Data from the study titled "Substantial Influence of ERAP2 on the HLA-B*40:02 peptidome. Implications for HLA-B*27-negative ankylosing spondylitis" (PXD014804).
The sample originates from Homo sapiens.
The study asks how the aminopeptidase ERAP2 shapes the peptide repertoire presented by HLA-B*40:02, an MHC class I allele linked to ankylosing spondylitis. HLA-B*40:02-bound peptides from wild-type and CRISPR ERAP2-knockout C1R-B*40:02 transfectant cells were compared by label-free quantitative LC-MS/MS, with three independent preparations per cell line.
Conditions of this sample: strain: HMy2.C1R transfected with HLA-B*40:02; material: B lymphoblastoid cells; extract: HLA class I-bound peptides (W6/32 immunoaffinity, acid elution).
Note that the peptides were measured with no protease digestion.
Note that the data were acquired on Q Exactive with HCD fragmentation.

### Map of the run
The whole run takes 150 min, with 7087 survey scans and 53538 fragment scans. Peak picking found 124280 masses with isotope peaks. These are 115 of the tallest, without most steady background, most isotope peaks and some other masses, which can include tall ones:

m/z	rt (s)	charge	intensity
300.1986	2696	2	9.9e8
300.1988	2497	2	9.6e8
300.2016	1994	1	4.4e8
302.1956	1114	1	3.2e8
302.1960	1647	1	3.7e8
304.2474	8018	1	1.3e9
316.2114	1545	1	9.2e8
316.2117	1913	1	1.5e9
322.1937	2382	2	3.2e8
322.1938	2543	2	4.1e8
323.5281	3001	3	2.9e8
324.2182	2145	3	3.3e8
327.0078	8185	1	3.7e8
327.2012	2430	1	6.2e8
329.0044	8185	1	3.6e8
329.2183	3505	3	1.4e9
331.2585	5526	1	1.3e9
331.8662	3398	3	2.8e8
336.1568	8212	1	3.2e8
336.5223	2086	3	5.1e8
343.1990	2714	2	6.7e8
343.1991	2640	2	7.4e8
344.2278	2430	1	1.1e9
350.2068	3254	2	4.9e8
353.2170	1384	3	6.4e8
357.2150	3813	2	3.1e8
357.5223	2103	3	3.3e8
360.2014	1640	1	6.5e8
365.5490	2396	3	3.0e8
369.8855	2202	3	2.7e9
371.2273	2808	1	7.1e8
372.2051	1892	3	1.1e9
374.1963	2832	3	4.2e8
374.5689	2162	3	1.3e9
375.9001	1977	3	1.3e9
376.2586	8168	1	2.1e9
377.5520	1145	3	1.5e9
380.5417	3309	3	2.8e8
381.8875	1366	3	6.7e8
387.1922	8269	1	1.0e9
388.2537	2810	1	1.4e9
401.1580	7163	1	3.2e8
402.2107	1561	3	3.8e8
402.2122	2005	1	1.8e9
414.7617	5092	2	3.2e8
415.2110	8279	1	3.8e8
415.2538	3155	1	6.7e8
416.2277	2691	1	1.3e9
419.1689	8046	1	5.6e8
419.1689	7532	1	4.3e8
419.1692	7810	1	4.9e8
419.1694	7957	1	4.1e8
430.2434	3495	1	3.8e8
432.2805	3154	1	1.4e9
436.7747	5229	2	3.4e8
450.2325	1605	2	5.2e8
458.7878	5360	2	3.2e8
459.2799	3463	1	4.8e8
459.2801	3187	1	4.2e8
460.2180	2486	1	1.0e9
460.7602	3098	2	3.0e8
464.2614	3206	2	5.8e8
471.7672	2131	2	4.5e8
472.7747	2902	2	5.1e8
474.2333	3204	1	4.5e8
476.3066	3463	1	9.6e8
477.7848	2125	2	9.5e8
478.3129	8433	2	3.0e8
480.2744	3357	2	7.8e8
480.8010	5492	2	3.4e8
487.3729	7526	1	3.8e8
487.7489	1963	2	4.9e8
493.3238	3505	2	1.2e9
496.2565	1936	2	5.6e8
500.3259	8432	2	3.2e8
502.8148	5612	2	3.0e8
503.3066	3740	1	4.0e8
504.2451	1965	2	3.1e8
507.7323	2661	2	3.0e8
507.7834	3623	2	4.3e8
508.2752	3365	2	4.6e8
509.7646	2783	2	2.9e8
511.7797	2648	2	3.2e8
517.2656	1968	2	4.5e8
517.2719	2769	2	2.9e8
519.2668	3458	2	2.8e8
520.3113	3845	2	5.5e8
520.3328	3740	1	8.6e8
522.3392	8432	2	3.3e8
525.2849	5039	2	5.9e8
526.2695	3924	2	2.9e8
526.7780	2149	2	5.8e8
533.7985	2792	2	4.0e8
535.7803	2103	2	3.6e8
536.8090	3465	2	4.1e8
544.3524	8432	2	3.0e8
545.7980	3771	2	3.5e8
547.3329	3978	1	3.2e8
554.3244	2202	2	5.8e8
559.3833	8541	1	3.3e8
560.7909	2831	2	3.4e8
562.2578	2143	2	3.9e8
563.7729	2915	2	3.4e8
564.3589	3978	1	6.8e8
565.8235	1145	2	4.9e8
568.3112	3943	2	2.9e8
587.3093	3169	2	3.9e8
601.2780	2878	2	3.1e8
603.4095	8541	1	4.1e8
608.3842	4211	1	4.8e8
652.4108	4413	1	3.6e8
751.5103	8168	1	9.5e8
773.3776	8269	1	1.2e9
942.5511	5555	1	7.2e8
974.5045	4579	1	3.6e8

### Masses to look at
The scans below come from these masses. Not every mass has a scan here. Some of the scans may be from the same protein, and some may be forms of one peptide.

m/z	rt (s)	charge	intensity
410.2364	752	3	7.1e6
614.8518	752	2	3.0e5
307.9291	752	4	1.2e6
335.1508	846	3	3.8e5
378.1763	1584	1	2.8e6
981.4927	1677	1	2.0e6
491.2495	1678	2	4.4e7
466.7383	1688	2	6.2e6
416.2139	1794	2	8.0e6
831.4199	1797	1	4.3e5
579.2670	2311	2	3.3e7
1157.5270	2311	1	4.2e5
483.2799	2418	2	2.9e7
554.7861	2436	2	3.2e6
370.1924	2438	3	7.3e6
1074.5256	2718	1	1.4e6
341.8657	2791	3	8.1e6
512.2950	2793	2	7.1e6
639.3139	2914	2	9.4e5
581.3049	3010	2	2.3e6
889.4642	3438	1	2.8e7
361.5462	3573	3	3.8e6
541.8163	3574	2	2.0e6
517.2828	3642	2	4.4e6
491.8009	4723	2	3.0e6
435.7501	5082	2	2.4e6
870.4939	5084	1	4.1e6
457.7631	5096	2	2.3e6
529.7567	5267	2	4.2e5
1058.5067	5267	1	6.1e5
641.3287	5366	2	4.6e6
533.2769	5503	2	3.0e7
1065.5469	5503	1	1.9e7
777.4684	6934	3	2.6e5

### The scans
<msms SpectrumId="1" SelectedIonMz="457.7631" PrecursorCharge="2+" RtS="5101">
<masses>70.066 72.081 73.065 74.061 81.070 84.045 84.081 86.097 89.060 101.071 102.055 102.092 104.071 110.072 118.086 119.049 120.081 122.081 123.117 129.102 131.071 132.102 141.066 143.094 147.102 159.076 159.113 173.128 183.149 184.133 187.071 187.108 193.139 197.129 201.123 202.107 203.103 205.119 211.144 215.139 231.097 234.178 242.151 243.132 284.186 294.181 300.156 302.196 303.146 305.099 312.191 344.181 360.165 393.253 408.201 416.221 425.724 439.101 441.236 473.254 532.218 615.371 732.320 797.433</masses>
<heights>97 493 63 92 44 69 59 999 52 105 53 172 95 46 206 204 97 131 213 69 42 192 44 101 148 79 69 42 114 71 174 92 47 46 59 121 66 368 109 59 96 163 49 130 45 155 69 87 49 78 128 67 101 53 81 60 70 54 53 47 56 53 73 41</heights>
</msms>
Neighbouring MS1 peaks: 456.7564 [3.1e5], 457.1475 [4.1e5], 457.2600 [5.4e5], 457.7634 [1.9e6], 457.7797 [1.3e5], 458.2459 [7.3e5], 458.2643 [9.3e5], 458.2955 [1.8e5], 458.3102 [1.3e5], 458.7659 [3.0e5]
Peptide matches:
1. GELPITVSV (strong)
From: WD repeat-containing protein 19 (WDR19, Q8NEZ3)
Peak annotations:
70.066: imm. P
72.081: imm. V
74.061: imm. T
84.045: imm. E-18
86.097: imm. L/I
102.055: imm. E
118.086: y1
159.076: a2
187.071: b2
187.108: y2-18
205.119: y2
294.181: int PIT-18
300.156: b3
312.191: int PIT
615.371: y6
797.433: b8

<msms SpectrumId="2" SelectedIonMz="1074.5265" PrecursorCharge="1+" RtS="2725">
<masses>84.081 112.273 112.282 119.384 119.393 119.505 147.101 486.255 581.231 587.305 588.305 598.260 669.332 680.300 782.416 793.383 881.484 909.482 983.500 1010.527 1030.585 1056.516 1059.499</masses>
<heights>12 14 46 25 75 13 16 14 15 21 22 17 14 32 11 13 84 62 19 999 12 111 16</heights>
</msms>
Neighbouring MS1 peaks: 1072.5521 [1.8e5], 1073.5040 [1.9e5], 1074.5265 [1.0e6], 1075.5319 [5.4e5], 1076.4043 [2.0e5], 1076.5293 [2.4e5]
Peptide matches:
1. (pyro)-QENSRVIVM(ox) (strong)
From: Tyrosine-protein phosphatase non-receptor type 6 (PTPN6, P29350) (or a close relative)
Peak annotations:
581.231: b5-17
598.260: b5
680.300: b6-17
793.383: b7-17
881.484: a8
909.482: b8
1010.527: prec-64
1056.516: prec-18

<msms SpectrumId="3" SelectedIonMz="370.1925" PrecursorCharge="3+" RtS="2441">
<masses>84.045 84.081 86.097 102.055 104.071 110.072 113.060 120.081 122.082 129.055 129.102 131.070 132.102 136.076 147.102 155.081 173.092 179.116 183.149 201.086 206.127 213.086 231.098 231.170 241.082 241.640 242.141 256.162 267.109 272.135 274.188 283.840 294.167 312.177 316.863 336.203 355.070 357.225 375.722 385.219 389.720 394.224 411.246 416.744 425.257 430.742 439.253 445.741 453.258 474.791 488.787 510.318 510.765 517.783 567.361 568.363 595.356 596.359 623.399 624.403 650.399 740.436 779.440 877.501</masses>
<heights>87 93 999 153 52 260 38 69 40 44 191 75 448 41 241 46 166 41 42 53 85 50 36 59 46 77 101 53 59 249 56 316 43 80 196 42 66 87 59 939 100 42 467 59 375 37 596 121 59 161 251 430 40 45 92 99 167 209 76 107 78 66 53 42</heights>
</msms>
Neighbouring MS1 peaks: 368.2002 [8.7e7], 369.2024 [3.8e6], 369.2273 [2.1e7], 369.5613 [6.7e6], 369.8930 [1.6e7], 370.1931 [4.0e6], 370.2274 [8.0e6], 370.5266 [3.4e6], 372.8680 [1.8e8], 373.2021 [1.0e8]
Peptide matches:
1. AEEESFRKL (very strong)
From: Reticulocalbin-2 (RCN2, Q14257)
Peak annotations:
84.045: imm. E-18
84.081: imm. K-17
86.097: imm. L/I
102.055: imm. E
120.081: imm. F
132.102: y1
173.092: a2
201.086: b2
445.741: y7-18^2
650.399: y5
779.440: y6
Probably co-isolated: RDIPIVHRV, charge 3, m/z 368.89; its peaks: b2 272.135, y2 274.188, b3 385.219, y3 411.246, y4 510.318, b5 595.356, y5 623.399

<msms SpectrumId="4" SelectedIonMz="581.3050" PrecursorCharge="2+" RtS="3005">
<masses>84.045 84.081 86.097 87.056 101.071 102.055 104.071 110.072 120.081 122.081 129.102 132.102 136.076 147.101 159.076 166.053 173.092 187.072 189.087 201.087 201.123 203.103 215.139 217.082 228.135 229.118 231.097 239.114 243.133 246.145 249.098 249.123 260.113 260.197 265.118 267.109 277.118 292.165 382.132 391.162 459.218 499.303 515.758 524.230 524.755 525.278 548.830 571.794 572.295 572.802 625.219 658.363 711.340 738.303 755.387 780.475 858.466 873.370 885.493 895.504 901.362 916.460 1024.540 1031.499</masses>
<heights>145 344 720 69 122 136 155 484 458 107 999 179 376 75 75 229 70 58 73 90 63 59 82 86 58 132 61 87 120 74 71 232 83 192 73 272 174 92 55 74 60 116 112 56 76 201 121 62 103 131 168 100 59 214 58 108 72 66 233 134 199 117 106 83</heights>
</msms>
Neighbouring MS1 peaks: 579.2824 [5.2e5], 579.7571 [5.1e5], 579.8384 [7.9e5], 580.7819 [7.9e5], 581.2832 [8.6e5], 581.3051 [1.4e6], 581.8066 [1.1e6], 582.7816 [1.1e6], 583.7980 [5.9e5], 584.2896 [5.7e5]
Peptide matches:
1. FENIRQQNL (very strong)
From: DNA endonuclease RBBP8 (RBBP8, Q99708)
Peak annotations:
84.045: imm. E-18
86.097: imm. L/I
87.056: imm. N
101.071: imm. Q
102.055: imm. E
120.081: imm. F
132.102: y1
228.135: y2-18
229.118: y2-17
246.145: y2
249.123: a2
277.118: b2
391.162: b3
515.758: b8^2
572.295: prec-18^2
658.363: y5
885.493: y7
916.460: b7

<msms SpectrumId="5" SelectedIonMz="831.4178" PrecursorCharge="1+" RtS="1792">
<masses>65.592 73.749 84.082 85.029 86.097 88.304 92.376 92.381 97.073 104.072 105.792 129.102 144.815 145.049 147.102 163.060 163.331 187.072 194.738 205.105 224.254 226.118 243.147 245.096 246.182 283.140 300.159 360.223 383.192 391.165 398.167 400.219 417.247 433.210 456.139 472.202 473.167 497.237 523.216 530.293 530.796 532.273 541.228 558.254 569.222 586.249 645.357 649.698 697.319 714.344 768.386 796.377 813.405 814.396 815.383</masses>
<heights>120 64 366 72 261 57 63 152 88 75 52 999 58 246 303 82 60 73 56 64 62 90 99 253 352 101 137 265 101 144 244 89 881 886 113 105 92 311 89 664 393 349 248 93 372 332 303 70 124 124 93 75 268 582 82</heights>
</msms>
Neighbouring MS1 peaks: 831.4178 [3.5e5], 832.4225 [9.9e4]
Peptide matches:
1. GEIDGNKV (very strong)
From: Nucleolin (NCL, P19338)
Peak annotations:
84.082: imm. K-17
86.097: imm. L/I
187.072: b2
246.182: y2
300.159: b3
360.223: y3
400.219: y4-17
417.247: y4
472.202: b5
532.273: y5
558.254: a6
569.222: b6-17
586.249: b6
645.357: y6
697.319: b7-17
714.344: b7
813.405: prec-18
814.396: prec-17

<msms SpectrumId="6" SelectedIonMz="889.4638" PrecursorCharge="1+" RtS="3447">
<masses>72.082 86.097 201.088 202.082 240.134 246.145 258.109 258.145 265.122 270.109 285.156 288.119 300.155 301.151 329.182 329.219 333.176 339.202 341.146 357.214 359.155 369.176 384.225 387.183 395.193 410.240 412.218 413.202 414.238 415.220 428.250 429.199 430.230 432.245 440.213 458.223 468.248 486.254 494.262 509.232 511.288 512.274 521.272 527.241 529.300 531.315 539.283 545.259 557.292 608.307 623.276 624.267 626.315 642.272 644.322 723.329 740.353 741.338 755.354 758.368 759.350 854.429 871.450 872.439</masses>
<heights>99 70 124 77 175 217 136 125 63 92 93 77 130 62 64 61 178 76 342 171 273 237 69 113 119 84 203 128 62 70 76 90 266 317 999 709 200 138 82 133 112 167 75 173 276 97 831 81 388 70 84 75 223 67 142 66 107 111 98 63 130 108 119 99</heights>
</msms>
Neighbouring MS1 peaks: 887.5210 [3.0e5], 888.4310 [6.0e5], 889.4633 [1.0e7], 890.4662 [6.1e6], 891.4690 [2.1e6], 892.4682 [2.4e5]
Peptide matches:
1. AEGTVVSNL (very strong)
From: Intraflagellar transport protein 25 homolog (IFT25, Q9Y547)
Peak annotations:
72.082: imm. V
86.097: imm. L/I
201.088: b2
202.082: int SN
240.134: int GTV-18
246.145: y2
258.109: b3
258.145: int GTV
270.109: int EGT-18
288.119: int EGT
301.151: int VSN
333.176: y3
341.146: b4-18
357.214: int GTVV
359.155: b4
414.238: y4-18
415.220: y4-17
430.230: a5
432.245: y4
440.213: b5-18
458.223: b5
529.300: a6
531.315: y5
539.283: b6-18
557.292: b6
626.315: b7-18
644.322: b7
740.353: b8-18
741.338: b8-17
758.368: b8
871.450: prec-18
872.439: prec-17

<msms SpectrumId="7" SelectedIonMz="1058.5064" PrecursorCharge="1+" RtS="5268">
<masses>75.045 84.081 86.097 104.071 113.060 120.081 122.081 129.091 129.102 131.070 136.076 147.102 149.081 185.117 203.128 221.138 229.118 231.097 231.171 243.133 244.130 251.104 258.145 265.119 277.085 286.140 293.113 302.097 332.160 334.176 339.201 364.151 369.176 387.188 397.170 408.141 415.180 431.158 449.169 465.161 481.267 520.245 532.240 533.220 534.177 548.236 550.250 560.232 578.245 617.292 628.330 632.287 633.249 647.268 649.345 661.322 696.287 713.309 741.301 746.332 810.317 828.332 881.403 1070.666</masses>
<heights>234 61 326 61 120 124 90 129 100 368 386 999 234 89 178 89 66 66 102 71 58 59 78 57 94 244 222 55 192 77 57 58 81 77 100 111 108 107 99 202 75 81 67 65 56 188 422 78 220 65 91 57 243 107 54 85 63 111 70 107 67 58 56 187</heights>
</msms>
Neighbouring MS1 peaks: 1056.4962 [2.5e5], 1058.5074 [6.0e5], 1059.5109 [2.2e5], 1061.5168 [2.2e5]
Peptide matches:
1. YEDGIYSVI (very strong)
From: Lymphocyte antigen 75 (LY75, O60449)
Peak annotations:
86.097: imm. L/I
136.076: imm. Y
231.171: y2
265.119: a2
286.140: int DGI
293.113: b2
302.097: int EDG
334.176: int GIY
408.141: b3
415.180: int EDGI
465.161: b4
481.267: y4
550.250: a5
560.232: b5-18
578.245: b5
713.309: a6
741.301: b6
828.332: b7

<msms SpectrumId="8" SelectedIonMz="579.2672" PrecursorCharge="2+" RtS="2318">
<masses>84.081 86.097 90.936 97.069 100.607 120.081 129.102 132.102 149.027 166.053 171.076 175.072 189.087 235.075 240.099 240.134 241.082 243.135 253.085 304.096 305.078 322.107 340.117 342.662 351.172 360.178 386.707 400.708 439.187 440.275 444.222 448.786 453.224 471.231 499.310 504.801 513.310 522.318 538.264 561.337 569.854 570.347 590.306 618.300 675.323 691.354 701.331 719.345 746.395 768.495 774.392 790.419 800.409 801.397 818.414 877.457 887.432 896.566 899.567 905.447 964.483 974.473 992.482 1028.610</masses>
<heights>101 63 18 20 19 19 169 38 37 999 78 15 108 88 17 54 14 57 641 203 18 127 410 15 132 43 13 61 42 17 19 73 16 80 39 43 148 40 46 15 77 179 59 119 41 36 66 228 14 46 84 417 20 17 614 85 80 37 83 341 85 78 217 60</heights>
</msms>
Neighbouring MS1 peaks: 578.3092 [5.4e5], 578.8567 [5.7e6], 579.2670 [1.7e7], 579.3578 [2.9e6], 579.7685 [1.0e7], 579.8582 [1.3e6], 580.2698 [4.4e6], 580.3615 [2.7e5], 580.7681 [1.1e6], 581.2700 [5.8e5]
Peptide matches:
1. REANFTVSSM(ox) (very strong)
From: Eukaryotic initiation factor 4A-III (EIF4A3, P38919)
Peak annotations:
120.081: imm. F
166.053: y1
175.072: int SS
189.087: y2-64
235.075: y2-18
253.085: y2
322.107: y3-18
340.117: y3
351.172: b6-18^2
360.178: b6^2
400.708: b7-18^2
439.187: y4
444.222: b8-18^2
453.224: b8^2
471.231: b4
590.306: a5
618.300: b5
691.354: a6
701.331: b6-18
719.345: b6
790.419: a7
800.409: b7-18
801.397: b7-17
818.414: b7
877.457: a8
887.432: b8-18
905.447: b8
964.483: a9
974.473: b9-18
992.482: b9

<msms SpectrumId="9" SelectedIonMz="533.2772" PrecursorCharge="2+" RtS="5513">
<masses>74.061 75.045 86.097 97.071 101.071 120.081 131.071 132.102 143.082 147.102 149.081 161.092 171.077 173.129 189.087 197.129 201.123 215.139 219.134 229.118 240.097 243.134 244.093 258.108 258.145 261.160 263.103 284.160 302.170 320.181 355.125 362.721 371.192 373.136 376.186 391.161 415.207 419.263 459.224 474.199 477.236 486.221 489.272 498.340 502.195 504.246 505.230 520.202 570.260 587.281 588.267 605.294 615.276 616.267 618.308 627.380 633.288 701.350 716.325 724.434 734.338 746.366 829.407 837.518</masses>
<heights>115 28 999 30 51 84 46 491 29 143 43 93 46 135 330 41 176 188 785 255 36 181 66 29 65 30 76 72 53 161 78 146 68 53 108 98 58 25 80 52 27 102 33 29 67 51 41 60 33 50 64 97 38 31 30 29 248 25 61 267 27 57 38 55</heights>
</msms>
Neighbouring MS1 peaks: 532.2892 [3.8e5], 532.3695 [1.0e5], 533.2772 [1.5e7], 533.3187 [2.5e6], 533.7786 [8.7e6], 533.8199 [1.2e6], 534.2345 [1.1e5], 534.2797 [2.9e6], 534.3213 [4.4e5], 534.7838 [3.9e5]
Peptide matches:
1. IEQDFITSL (very strong)
From: Lymphocyte antigen 75 (LY75, O60449)
Peak annotations:
74.061: imm. T
86.097: imm. L/I
101.071: imm. Q
120.081: imm. F
132.102: y1
161.092: int TS-28
171.077: int TS-18
189.087: int TS
201.123: y2-18
215.139: a2
219.134: y2
240.097: int EQ-18
243.134: b2
244.093: int QD
258.108: int EQ
261.160: int FI
263.103: int DF
302.170: y3-18
320.181: y3
355.125: int EQD-18
371.192: b3
373.136: int EQD
376.186: int DFI
391.161: int QDF
477.236: int DFIT
486.221: b4
504.246: int QDFI
520.202: int EQDF
605.294: a5
615.276: b5-18
616.267: b5-17
633.288: b5
746.366: b6
829.407: b7-18

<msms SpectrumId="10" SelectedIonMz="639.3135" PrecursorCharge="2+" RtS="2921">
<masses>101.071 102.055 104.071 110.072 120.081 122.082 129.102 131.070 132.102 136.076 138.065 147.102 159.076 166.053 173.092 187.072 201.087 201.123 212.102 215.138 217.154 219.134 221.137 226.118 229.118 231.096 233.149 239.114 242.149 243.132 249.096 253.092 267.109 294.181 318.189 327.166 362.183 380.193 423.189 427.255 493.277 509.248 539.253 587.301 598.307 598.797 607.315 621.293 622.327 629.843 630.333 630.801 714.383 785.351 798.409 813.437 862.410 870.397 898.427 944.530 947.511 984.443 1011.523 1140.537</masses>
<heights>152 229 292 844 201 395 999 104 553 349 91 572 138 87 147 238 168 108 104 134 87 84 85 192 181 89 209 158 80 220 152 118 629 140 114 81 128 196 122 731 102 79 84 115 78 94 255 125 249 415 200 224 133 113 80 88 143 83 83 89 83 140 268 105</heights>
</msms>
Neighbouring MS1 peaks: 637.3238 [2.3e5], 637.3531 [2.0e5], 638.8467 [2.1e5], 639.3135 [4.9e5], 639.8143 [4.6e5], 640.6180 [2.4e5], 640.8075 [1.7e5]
Peptide matches:
1. HEILEM(ox)TNKF (very strong)
From: Eukaryotic initiation factor 4A-III (EIF4A3, P38919)
Peak annotations:
102.055: imm. E
110.072: imm. H
120.081: imm. F
239.114: a2
249.096: b2-18
267.109: b2
294.181: y2
362.183: b3-18
380.193: b3
493.277: b4
607.315: prec-64^2
622.327: b5
630.801: prec-17^2
785.351: y6
870.397: b7
898.427: y7
984.443: b8
1011.523: y8

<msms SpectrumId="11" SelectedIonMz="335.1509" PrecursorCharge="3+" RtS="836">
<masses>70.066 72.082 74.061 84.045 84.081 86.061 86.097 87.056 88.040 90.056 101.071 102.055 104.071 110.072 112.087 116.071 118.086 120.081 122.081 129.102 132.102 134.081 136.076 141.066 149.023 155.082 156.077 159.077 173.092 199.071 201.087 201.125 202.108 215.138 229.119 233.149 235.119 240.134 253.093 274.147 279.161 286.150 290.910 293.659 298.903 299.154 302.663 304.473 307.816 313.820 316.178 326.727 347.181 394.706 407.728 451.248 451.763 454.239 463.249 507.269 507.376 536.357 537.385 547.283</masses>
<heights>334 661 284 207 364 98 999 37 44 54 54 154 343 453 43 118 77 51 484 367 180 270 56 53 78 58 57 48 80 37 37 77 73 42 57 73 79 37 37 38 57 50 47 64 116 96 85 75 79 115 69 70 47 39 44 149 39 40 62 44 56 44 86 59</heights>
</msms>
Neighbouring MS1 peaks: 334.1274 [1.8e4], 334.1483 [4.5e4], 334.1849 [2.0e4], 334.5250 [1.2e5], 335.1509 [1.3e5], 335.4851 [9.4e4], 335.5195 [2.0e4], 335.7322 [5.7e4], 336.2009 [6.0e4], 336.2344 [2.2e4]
Peptide matches:
1. M(ox)DHPHHTL (strong)
From: Serine-protein kinase ATM (ATM, Q13315)
Peak annotations:
70.066: imm. P
74.061: imm. T
86.097: imm. L/I
88.040: imm. D
110.072: imm. H
132.102: y1
199.071: b2-64
215.138: y2-18
233.149: y2
293.659: y5-18^2
302.663: y5^2
313.820: prec-64^3
507.269: y4

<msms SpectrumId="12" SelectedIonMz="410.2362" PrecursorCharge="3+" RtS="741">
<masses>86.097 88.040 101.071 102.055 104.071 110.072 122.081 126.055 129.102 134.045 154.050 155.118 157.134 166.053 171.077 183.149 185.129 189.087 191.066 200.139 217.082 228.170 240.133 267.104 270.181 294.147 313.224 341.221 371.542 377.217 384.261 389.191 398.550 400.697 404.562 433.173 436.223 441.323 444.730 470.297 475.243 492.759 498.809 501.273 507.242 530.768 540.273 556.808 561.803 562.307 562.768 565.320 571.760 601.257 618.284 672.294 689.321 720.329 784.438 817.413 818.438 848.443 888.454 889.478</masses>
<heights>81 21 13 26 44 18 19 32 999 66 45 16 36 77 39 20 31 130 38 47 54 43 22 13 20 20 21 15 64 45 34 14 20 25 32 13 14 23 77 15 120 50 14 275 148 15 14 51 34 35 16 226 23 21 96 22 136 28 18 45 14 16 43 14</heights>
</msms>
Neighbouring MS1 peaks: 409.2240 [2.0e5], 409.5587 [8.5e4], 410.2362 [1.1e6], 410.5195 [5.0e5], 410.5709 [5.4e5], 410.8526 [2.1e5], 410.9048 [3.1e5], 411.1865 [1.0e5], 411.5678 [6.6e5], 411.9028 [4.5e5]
Peptide matches:
1. VKLAKAGKNQGD (strong)
From: Nucleolin (NCL, P19338)
Peak annotations:
86.097: imm. L/I
88.040: imm. D
101.071: imm. Q
134.045: y1
191.066: y2
228.170: b2
313.224: int KLA
377.217: y11^3
384.261: int LAKA
400.697: y8-17^2
404.562: prec-17^3
444.730: y9^2
492.759: y10-17^2
501.273: y10^2
556.808: y11-17^2
565.320: y11^2
601.257: y6-17
618.284: y6
672.294: y7-17
689.321: y7
817.413: y8
888.454: y9

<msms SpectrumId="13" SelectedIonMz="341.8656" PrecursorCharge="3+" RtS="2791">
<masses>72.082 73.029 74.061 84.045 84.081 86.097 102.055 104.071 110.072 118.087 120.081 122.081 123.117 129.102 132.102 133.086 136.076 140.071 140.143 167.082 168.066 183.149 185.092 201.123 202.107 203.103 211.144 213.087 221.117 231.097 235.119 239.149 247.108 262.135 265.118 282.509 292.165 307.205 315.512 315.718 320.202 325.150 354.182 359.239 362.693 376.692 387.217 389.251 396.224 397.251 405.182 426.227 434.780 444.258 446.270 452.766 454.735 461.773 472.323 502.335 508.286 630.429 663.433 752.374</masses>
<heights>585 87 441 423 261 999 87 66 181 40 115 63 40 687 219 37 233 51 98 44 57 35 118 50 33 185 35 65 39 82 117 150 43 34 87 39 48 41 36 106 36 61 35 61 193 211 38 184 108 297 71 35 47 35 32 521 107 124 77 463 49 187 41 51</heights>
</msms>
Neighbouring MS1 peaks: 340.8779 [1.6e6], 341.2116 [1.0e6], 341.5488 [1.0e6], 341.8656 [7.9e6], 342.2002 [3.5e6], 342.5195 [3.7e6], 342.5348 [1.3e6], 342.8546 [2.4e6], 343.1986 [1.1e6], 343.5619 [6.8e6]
Peptide matches:
1. TEYKLRTL (very strong)
From: Tyrosine-protein phosphatase non-receptor type 6 (PTPN6, P29350)
Peak annotations:
74.061: a1
84.045: imm. E-18
84.081: imm. K-17
86.097: imm. L/I
102.055: imm. E
132.102: y1
136.076: imm. Y
203.103: a2
213.087: b2-18
231.097: b2
292.165: int YK
307.205: y5-17^2
315.718: y5^2
387.217: b6-18^2
389.251: y3
396.224: b6^2
397.251: y6^2
452.766: y7-18^2
461.773: y7^2
502.335: y4
630.429: y5

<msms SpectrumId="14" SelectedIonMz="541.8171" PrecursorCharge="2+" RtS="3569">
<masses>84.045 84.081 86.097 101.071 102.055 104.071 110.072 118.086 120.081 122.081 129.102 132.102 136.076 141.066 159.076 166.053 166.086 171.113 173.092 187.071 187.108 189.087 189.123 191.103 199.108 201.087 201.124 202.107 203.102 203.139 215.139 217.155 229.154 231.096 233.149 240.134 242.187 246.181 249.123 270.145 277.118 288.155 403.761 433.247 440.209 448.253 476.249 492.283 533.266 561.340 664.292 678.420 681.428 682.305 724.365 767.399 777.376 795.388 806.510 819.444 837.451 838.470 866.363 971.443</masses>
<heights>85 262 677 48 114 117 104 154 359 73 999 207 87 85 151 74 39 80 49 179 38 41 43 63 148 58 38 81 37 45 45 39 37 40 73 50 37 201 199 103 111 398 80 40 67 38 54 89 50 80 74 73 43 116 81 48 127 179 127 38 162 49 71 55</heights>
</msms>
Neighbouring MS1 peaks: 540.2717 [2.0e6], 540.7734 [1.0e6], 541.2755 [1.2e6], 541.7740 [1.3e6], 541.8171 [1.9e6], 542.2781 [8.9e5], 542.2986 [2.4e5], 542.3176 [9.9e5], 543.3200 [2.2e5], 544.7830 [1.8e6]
Peptide matches:
1. FEKATFIKV (very strong)
From: Nucleolin (NCL, P19338)
Peak annotations:
84.045: imm. E-18
84.081: imm. K-17
86.097: imm. L/I
102.055: imm. E
118.086: y1
120.081: imm. F
229.154: y2-17
246.181: y2
249.123: a2
277.118: b2
403.761: y7^2
433.247: int ATFI
448.253: a4
476.249: b4
678.420: y6
724.365: b6
806.510: y7
819.444: b7-18
837.451: b7

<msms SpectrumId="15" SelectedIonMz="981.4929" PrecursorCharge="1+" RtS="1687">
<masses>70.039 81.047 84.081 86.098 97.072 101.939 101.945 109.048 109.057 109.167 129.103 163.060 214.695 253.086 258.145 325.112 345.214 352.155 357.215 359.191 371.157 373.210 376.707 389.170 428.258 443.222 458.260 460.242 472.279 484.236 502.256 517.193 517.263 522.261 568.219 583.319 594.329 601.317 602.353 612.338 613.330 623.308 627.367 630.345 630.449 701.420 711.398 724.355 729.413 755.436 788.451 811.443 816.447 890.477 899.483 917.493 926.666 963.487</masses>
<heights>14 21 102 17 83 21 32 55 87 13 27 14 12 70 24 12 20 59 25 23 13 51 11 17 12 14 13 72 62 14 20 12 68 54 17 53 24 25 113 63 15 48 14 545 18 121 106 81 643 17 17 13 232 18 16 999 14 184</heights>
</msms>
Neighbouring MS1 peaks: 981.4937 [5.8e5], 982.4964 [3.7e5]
Peptide matches:
1. KETTGIVSM(ox) (very strong)
From: Vacuolar protein sorting-associated protein 45 (VPS45, Q9NRW7)
Peak annotations:
84.081: imm. K-17
86.098: imm. L/I
253.086: y2
258.145: b2
352.155: y3
357.215: int GIVS
359.191: b3
373.210: int TTGI
389.170: int ETTG
458.260: y5-64
460.242: b4
517.263: b5
522.261: y5
602.353: a6
612.338: b6-18
623.308: y6
630.345: b6
701.420: a7
711.398: b7-18
724.355: y7
729.413: b7
788.451: a8
816.447: b8
917.493: prec-64
963.487: prec-18

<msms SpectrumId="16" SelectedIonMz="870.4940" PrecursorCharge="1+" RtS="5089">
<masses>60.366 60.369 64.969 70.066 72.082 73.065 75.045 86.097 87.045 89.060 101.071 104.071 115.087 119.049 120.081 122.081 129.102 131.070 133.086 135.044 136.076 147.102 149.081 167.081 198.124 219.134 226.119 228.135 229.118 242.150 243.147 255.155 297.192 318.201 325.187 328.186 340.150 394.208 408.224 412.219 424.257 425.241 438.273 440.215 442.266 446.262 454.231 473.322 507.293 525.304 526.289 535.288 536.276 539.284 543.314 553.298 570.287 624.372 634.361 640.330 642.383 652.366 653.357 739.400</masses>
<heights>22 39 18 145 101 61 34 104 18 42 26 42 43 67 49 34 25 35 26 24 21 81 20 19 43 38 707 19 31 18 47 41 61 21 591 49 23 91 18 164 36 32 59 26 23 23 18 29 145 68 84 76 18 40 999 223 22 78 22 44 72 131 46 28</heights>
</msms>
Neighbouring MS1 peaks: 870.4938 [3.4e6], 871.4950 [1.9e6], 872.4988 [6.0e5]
Peptide matches:
1. LDVPQVSL (very strong)
From: Eukaryotic initiation factor 4A-III (EIF4A3, P38919)
Peak annotations:
70.066: imm. P
72.082: imm. V
86.097: imm. L/I
101.071: imm. Q
198.124: int PQ-28
219.134: y2
226.119: int PQ
228.135: int QV
229.118: b2
318.201: y3
325.187: int VPQ
328.186: b3
412.219: int PQVS
424.257: int VPQV
425.241: b4
440.215: int DVPQ
446.262: y4
525.304: y5-18
526.289: y5-17
535.288: b5-18
536.276: b5-17
543.314: y5
553.298: b5
624.372: y6-18
634.361: b6-18
642.383: y6
652.366: b6
739.400: b7

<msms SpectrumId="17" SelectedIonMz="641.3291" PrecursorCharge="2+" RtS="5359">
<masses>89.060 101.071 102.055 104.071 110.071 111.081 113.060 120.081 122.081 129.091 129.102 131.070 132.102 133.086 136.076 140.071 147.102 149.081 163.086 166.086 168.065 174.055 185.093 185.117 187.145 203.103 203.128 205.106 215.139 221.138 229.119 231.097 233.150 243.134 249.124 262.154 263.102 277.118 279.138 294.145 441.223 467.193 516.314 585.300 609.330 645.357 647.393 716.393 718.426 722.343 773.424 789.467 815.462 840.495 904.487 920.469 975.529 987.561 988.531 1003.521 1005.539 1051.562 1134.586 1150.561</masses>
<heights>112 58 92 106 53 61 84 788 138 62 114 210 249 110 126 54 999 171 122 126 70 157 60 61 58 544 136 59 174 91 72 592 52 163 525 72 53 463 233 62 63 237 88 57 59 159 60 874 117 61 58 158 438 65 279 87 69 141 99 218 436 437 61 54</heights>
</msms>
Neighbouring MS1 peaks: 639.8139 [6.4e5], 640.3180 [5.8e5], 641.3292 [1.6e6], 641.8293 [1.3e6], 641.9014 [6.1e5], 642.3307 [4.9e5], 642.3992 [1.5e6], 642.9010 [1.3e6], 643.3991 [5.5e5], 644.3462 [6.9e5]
Peptide matches:
1. TEFDAARLVM(ox)L (very strong)
From: Vacuolar protein sorting-associated protein 45 (VPS45, Q9NRW7)
Peak annotations:
102.055: imm. E
120.081: imm. F
132.102: y1
203.103: a2
215.139: y2-64
231.097: b2
279.138: y2
609.330: prec-64^2
647.393: y5
718.426: y6
789.467: y7
840.495: y8-64
904.487: y8
975.529: a9
987.561: y9-64
1003.521: b9
1051.562: y9
1150.561: b10

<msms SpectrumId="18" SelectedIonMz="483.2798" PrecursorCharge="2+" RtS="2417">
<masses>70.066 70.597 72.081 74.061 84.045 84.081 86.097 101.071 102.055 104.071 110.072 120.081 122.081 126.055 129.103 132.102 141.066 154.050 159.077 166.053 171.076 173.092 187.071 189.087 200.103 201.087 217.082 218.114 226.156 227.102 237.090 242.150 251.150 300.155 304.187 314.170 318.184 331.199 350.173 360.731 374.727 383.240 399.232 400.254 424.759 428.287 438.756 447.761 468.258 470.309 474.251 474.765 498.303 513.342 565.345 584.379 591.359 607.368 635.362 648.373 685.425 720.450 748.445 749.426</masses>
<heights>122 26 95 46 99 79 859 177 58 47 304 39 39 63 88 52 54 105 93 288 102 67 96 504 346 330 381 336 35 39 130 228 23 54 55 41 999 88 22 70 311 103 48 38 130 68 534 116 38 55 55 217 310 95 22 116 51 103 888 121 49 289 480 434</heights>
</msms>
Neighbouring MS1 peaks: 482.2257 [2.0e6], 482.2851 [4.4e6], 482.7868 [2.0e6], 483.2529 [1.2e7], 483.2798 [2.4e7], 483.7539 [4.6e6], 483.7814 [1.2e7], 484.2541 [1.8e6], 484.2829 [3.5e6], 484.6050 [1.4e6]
Peptide matches:
1. REIVHIQA (weak)
2. REIVHLQA (weak)
I/L variants: identical fragment masses.
From: Tubulin beta-3 chain (TUBB3, Q13509) (or a close relative)
Peak annotations, assuming the first:
72.081: imm. V
84.045: imm. E-18
86.097: imm. L/I
101.071: imm. Q
102.055: imm. E
110.072: imm. H
200.103: y2-18
201.087: y2-17
218.114: y2
242.150: int IQ
251.150: int HI
314.170: y3-17
318.184: b5^2
331.199: y3
374.727: b6^2
399.232: b3
438.756: b7^2
468.258: y4
470.309: a4
474.765: prec-17^2
498.303: b4
607.368: a5
635.362: b5
720.450: a6
748.445: b6

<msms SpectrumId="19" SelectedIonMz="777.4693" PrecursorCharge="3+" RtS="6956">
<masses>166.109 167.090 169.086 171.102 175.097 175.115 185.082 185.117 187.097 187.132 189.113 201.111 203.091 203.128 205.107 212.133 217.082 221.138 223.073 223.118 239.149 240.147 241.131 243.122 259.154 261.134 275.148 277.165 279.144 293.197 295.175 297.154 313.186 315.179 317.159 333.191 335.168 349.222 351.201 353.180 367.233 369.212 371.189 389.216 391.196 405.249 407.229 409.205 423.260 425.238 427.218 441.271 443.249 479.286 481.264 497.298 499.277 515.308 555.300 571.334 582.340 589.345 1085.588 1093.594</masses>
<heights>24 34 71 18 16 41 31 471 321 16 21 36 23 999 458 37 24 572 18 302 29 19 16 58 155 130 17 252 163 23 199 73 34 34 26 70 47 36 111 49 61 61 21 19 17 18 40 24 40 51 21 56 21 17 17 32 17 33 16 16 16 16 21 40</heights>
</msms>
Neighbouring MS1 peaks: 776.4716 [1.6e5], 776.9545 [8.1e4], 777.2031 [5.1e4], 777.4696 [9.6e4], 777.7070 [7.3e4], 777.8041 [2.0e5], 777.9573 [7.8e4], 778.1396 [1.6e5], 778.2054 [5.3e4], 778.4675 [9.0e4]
Peptide matches: unidentified

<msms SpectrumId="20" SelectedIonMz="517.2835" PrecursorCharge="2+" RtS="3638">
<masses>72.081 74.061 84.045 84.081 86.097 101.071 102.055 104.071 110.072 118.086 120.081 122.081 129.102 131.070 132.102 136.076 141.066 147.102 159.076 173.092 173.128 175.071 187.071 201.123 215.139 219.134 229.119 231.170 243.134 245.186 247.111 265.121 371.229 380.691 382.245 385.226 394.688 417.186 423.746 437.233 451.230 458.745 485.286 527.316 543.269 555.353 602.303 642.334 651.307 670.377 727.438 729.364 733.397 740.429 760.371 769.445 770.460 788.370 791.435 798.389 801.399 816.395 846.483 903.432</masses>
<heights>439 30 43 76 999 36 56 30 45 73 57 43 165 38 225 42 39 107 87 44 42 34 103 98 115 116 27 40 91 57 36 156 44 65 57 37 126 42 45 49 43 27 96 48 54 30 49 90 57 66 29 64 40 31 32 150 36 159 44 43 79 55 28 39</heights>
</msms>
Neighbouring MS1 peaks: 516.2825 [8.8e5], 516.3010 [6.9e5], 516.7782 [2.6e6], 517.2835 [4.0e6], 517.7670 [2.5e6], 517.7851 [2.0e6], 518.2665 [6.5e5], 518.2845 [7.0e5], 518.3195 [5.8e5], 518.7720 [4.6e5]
Peptide matches:
1. LEKALDVM(ox)V (very strong)
From: Protein S100-A4 (S100A4, P26447)
Peak annotations:
72.081: imm. V
84.045: imm. E-18
84.081: imm. K-17
86.097: imm. L/I
102.055: imm. E
118.086: y1
201.123: y2-64
215.139: a2
229.119: int LD
243.134: b2
247.111: y2-18
265.121: y2
371.229: b3
385.226: b7^2
458.745: b8^2
485.286: prec-64^2
555.353: b5
670.377: b6
727.438: y7-64
769.445: b7
791.435: y7

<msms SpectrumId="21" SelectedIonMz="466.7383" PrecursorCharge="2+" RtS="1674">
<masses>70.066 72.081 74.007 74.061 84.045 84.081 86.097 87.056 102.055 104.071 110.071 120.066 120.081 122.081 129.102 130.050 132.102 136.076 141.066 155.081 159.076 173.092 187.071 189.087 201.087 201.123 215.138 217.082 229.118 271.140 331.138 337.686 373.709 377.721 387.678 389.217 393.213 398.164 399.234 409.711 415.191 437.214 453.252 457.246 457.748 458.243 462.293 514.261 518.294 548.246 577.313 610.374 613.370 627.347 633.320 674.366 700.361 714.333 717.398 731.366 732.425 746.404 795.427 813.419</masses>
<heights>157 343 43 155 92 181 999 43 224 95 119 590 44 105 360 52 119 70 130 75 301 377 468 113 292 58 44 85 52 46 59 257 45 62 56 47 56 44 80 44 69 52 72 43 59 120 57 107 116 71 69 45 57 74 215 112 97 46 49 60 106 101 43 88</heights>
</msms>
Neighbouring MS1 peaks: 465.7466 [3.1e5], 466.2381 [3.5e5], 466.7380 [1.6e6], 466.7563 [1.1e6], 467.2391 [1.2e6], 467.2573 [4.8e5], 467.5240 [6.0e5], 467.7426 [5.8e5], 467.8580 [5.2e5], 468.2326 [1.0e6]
Relative to scan 5, the neutral mass is about 101.05 Da heavier. The peaks in common include scan 5's b2. Moved by the same mass: scan 5's y4 to 518.294 (y5 here), y5 to 633.320 (y6 here), y6 to 746.404 (y7 here).
Peptide matches:
1. GEIDGNKVT (very strong)
From: Nucleolin (NCL, P19338)
Peak annotations:
72.081: imm. V
74.061: imm. T
84.045: imm. E-18
84.081: imm. K-17
86.097: imm. L/I
87.056: imm. N
102.055: y1-18
120.066: y1
159.076: a2
187.071: b2
201.123: y2-18
229.118: int ID
373.709: y7^2
399.234: int GNKV
415.191: int DGNK
518.294: y5
633.320: y6
746.404: y7

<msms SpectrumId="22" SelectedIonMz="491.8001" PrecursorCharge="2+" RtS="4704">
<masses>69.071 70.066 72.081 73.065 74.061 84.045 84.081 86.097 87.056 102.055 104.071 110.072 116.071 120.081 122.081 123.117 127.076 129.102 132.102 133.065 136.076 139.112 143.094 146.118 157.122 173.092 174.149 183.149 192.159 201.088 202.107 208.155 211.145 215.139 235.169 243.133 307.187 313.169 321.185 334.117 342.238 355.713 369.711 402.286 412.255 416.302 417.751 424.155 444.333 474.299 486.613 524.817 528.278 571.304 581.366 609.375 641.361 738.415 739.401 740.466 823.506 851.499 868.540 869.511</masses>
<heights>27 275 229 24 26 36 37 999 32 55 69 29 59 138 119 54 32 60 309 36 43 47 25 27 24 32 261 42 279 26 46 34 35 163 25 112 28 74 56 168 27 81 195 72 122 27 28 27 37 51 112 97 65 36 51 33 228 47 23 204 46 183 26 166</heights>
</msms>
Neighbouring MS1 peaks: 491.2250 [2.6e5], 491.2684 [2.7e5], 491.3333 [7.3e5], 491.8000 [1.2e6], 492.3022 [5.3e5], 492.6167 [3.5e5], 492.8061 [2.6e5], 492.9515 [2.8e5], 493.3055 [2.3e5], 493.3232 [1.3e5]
Peptide matches:
1. IEERLPIL (very strong)
From: Perilipin-2 (PLIN2, Q99541)
Peak annotations:
70.066: imm. P
84.045: imm. E-18
86.097: imm. L/I
102.055: imm. E
132.102: y1
183.149: int LP-28
211.145: int LP
215.139: a2
243.133: b2
321.185: b5^2
342.238: y3
369.711: b6^2
528.278: b4
641.361: b5
738.415: b6
740.466: y6
823.506: a7
851.499: b7
869.511: y7

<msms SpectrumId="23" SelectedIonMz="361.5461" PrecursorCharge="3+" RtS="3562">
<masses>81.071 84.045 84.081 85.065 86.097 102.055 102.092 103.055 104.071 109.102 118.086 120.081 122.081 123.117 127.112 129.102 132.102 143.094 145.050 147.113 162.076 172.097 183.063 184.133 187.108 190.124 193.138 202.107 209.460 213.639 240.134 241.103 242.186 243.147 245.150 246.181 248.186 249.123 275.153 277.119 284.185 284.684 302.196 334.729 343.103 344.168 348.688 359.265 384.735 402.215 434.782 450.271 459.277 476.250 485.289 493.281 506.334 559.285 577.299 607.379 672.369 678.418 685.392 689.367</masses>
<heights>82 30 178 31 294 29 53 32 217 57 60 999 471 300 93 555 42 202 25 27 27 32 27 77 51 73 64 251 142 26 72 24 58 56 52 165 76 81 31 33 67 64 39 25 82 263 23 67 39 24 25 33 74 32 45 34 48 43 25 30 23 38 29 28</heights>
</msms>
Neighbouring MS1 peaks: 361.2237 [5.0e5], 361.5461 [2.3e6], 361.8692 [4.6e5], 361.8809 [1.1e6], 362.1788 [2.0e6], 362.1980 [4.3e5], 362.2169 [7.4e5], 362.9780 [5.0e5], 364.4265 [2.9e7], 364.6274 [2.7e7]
Same neutral mass as scan 14, in a different charge state and at about the same time. The peaks in common include scan 14's b2, b4, y1, y2 and y6.
Peptide matches:
1. FEKATFIKV (very strong)
From: Nucleolin (NCL, P19338)
Peak annotations:
84.045: imm. E-18
84.081: imm. K-17
86.097: imm. L/I
102.055: imm. E
118.086: y1
120.081: imm. F
246.181: y2
249.123: a2
277.119: b2
359.265: y3
459.277: y8-18^2
476.250: b4
506.334: y4
559.285: b5-18
577.299: b5
607.379: y5
678.418: y6

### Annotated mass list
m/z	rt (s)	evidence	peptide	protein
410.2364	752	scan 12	VKLAKAGKNQGD	NCL
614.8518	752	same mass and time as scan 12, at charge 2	VKLAKAGKNQGD	NCL
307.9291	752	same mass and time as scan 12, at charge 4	VKLAKAGKNQGD	NCL
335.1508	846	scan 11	M(ox)DHPHHTL	ATM
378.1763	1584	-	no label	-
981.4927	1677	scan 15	KETTGIVSM(ox)	VPS45
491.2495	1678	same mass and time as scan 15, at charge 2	KETTGIVSM(ox)	VPS45
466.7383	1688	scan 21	GEIDGNKVT	NCL
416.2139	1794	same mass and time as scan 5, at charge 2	GEIDGNKV	NCL
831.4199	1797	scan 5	GEIDGNKV	NCL
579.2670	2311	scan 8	REANFTVSSM(ox)	EIF4A3
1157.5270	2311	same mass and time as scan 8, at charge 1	REANFTVSSM(ox)	EIF4A3
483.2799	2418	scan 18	REIVHIQA (I or L uncertain)	TUBB3 (or a close relative)
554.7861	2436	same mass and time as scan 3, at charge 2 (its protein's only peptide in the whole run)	AEEESFRKL	RCN2 (rests on one peptide)
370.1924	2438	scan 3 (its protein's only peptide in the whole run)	AEEESFRKL	RCN2 (rests on one peptide)
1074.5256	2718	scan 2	(pyro)-QENSRVIVM(ox)	PTPN6 (or a close relative)
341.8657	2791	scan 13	TEYKLRTL	PTPN6
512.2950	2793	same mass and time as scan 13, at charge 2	TEYKLRTL	PTPN6
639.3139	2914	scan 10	HEILEM(ox)TNKF	EIF4A3
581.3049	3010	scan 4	FENIRQQNL	RBBP8
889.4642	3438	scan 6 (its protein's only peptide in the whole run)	AEGTVVSNL	IFT25 (rests on one peptide)
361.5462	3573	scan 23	FEKATFIKV	NCL
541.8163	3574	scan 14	FEKATFIKV	NCL
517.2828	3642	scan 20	LEKALDVM(ox)V	S100A4
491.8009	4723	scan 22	IEERLPIL	PLIN2
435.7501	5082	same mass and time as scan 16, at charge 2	LDVPQVSL	EIF4A3
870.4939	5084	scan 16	LDVPQVSL	EIF4A3
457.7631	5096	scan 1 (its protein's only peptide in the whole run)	GELPITVSV	WDR19 (rests on one peptide)
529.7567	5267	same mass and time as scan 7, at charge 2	YEDGIYSVI	LY75
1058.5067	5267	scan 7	YEDGIYSVI	LY75
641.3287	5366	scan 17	TEFDAARLVM(ox)L	VPS45
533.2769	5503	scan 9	IEQDFITSL	LY75
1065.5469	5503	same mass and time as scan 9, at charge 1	IEQDFITSL	LY75
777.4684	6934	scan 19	no label	-

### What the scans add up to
- Scans 2 and 13: 2 peptides of Tyrosine-protein phosphatase non-receptor type 6 (PTPN6, P29350). These scans cover residues 341-349 and 388-395 of its 595 residues. 1 of the peptides could also come from a close relative.
- Scans 5, 12, 14, 21 and 23: 4 peptides of Nucleolin (NCL, P19338). These scans cover residues 2-13, 506-514 and 633-641 of its 710 residues.
- Scans 7 and 9: 2 peptides of Lymphocyte antigen 75 (LY75, O60449). These scans cover residues 994-1002 and 1401-1409 of its 1722 residues.
- Scans 8, 10 and 16: 3 peptides of Eukaryotic initiation factor 4A-III (EIF4A3, P38919). These scans cover residues 223-232, 298-307 and 341-348 of its 411 residues.
- Scans 15 and 17: 2 peptides of Vacuolar protein sorting-associated protein 45 (VPS45, Q9NRW7). These scans cover residues 29-37 and 380-390 of its 570 residues.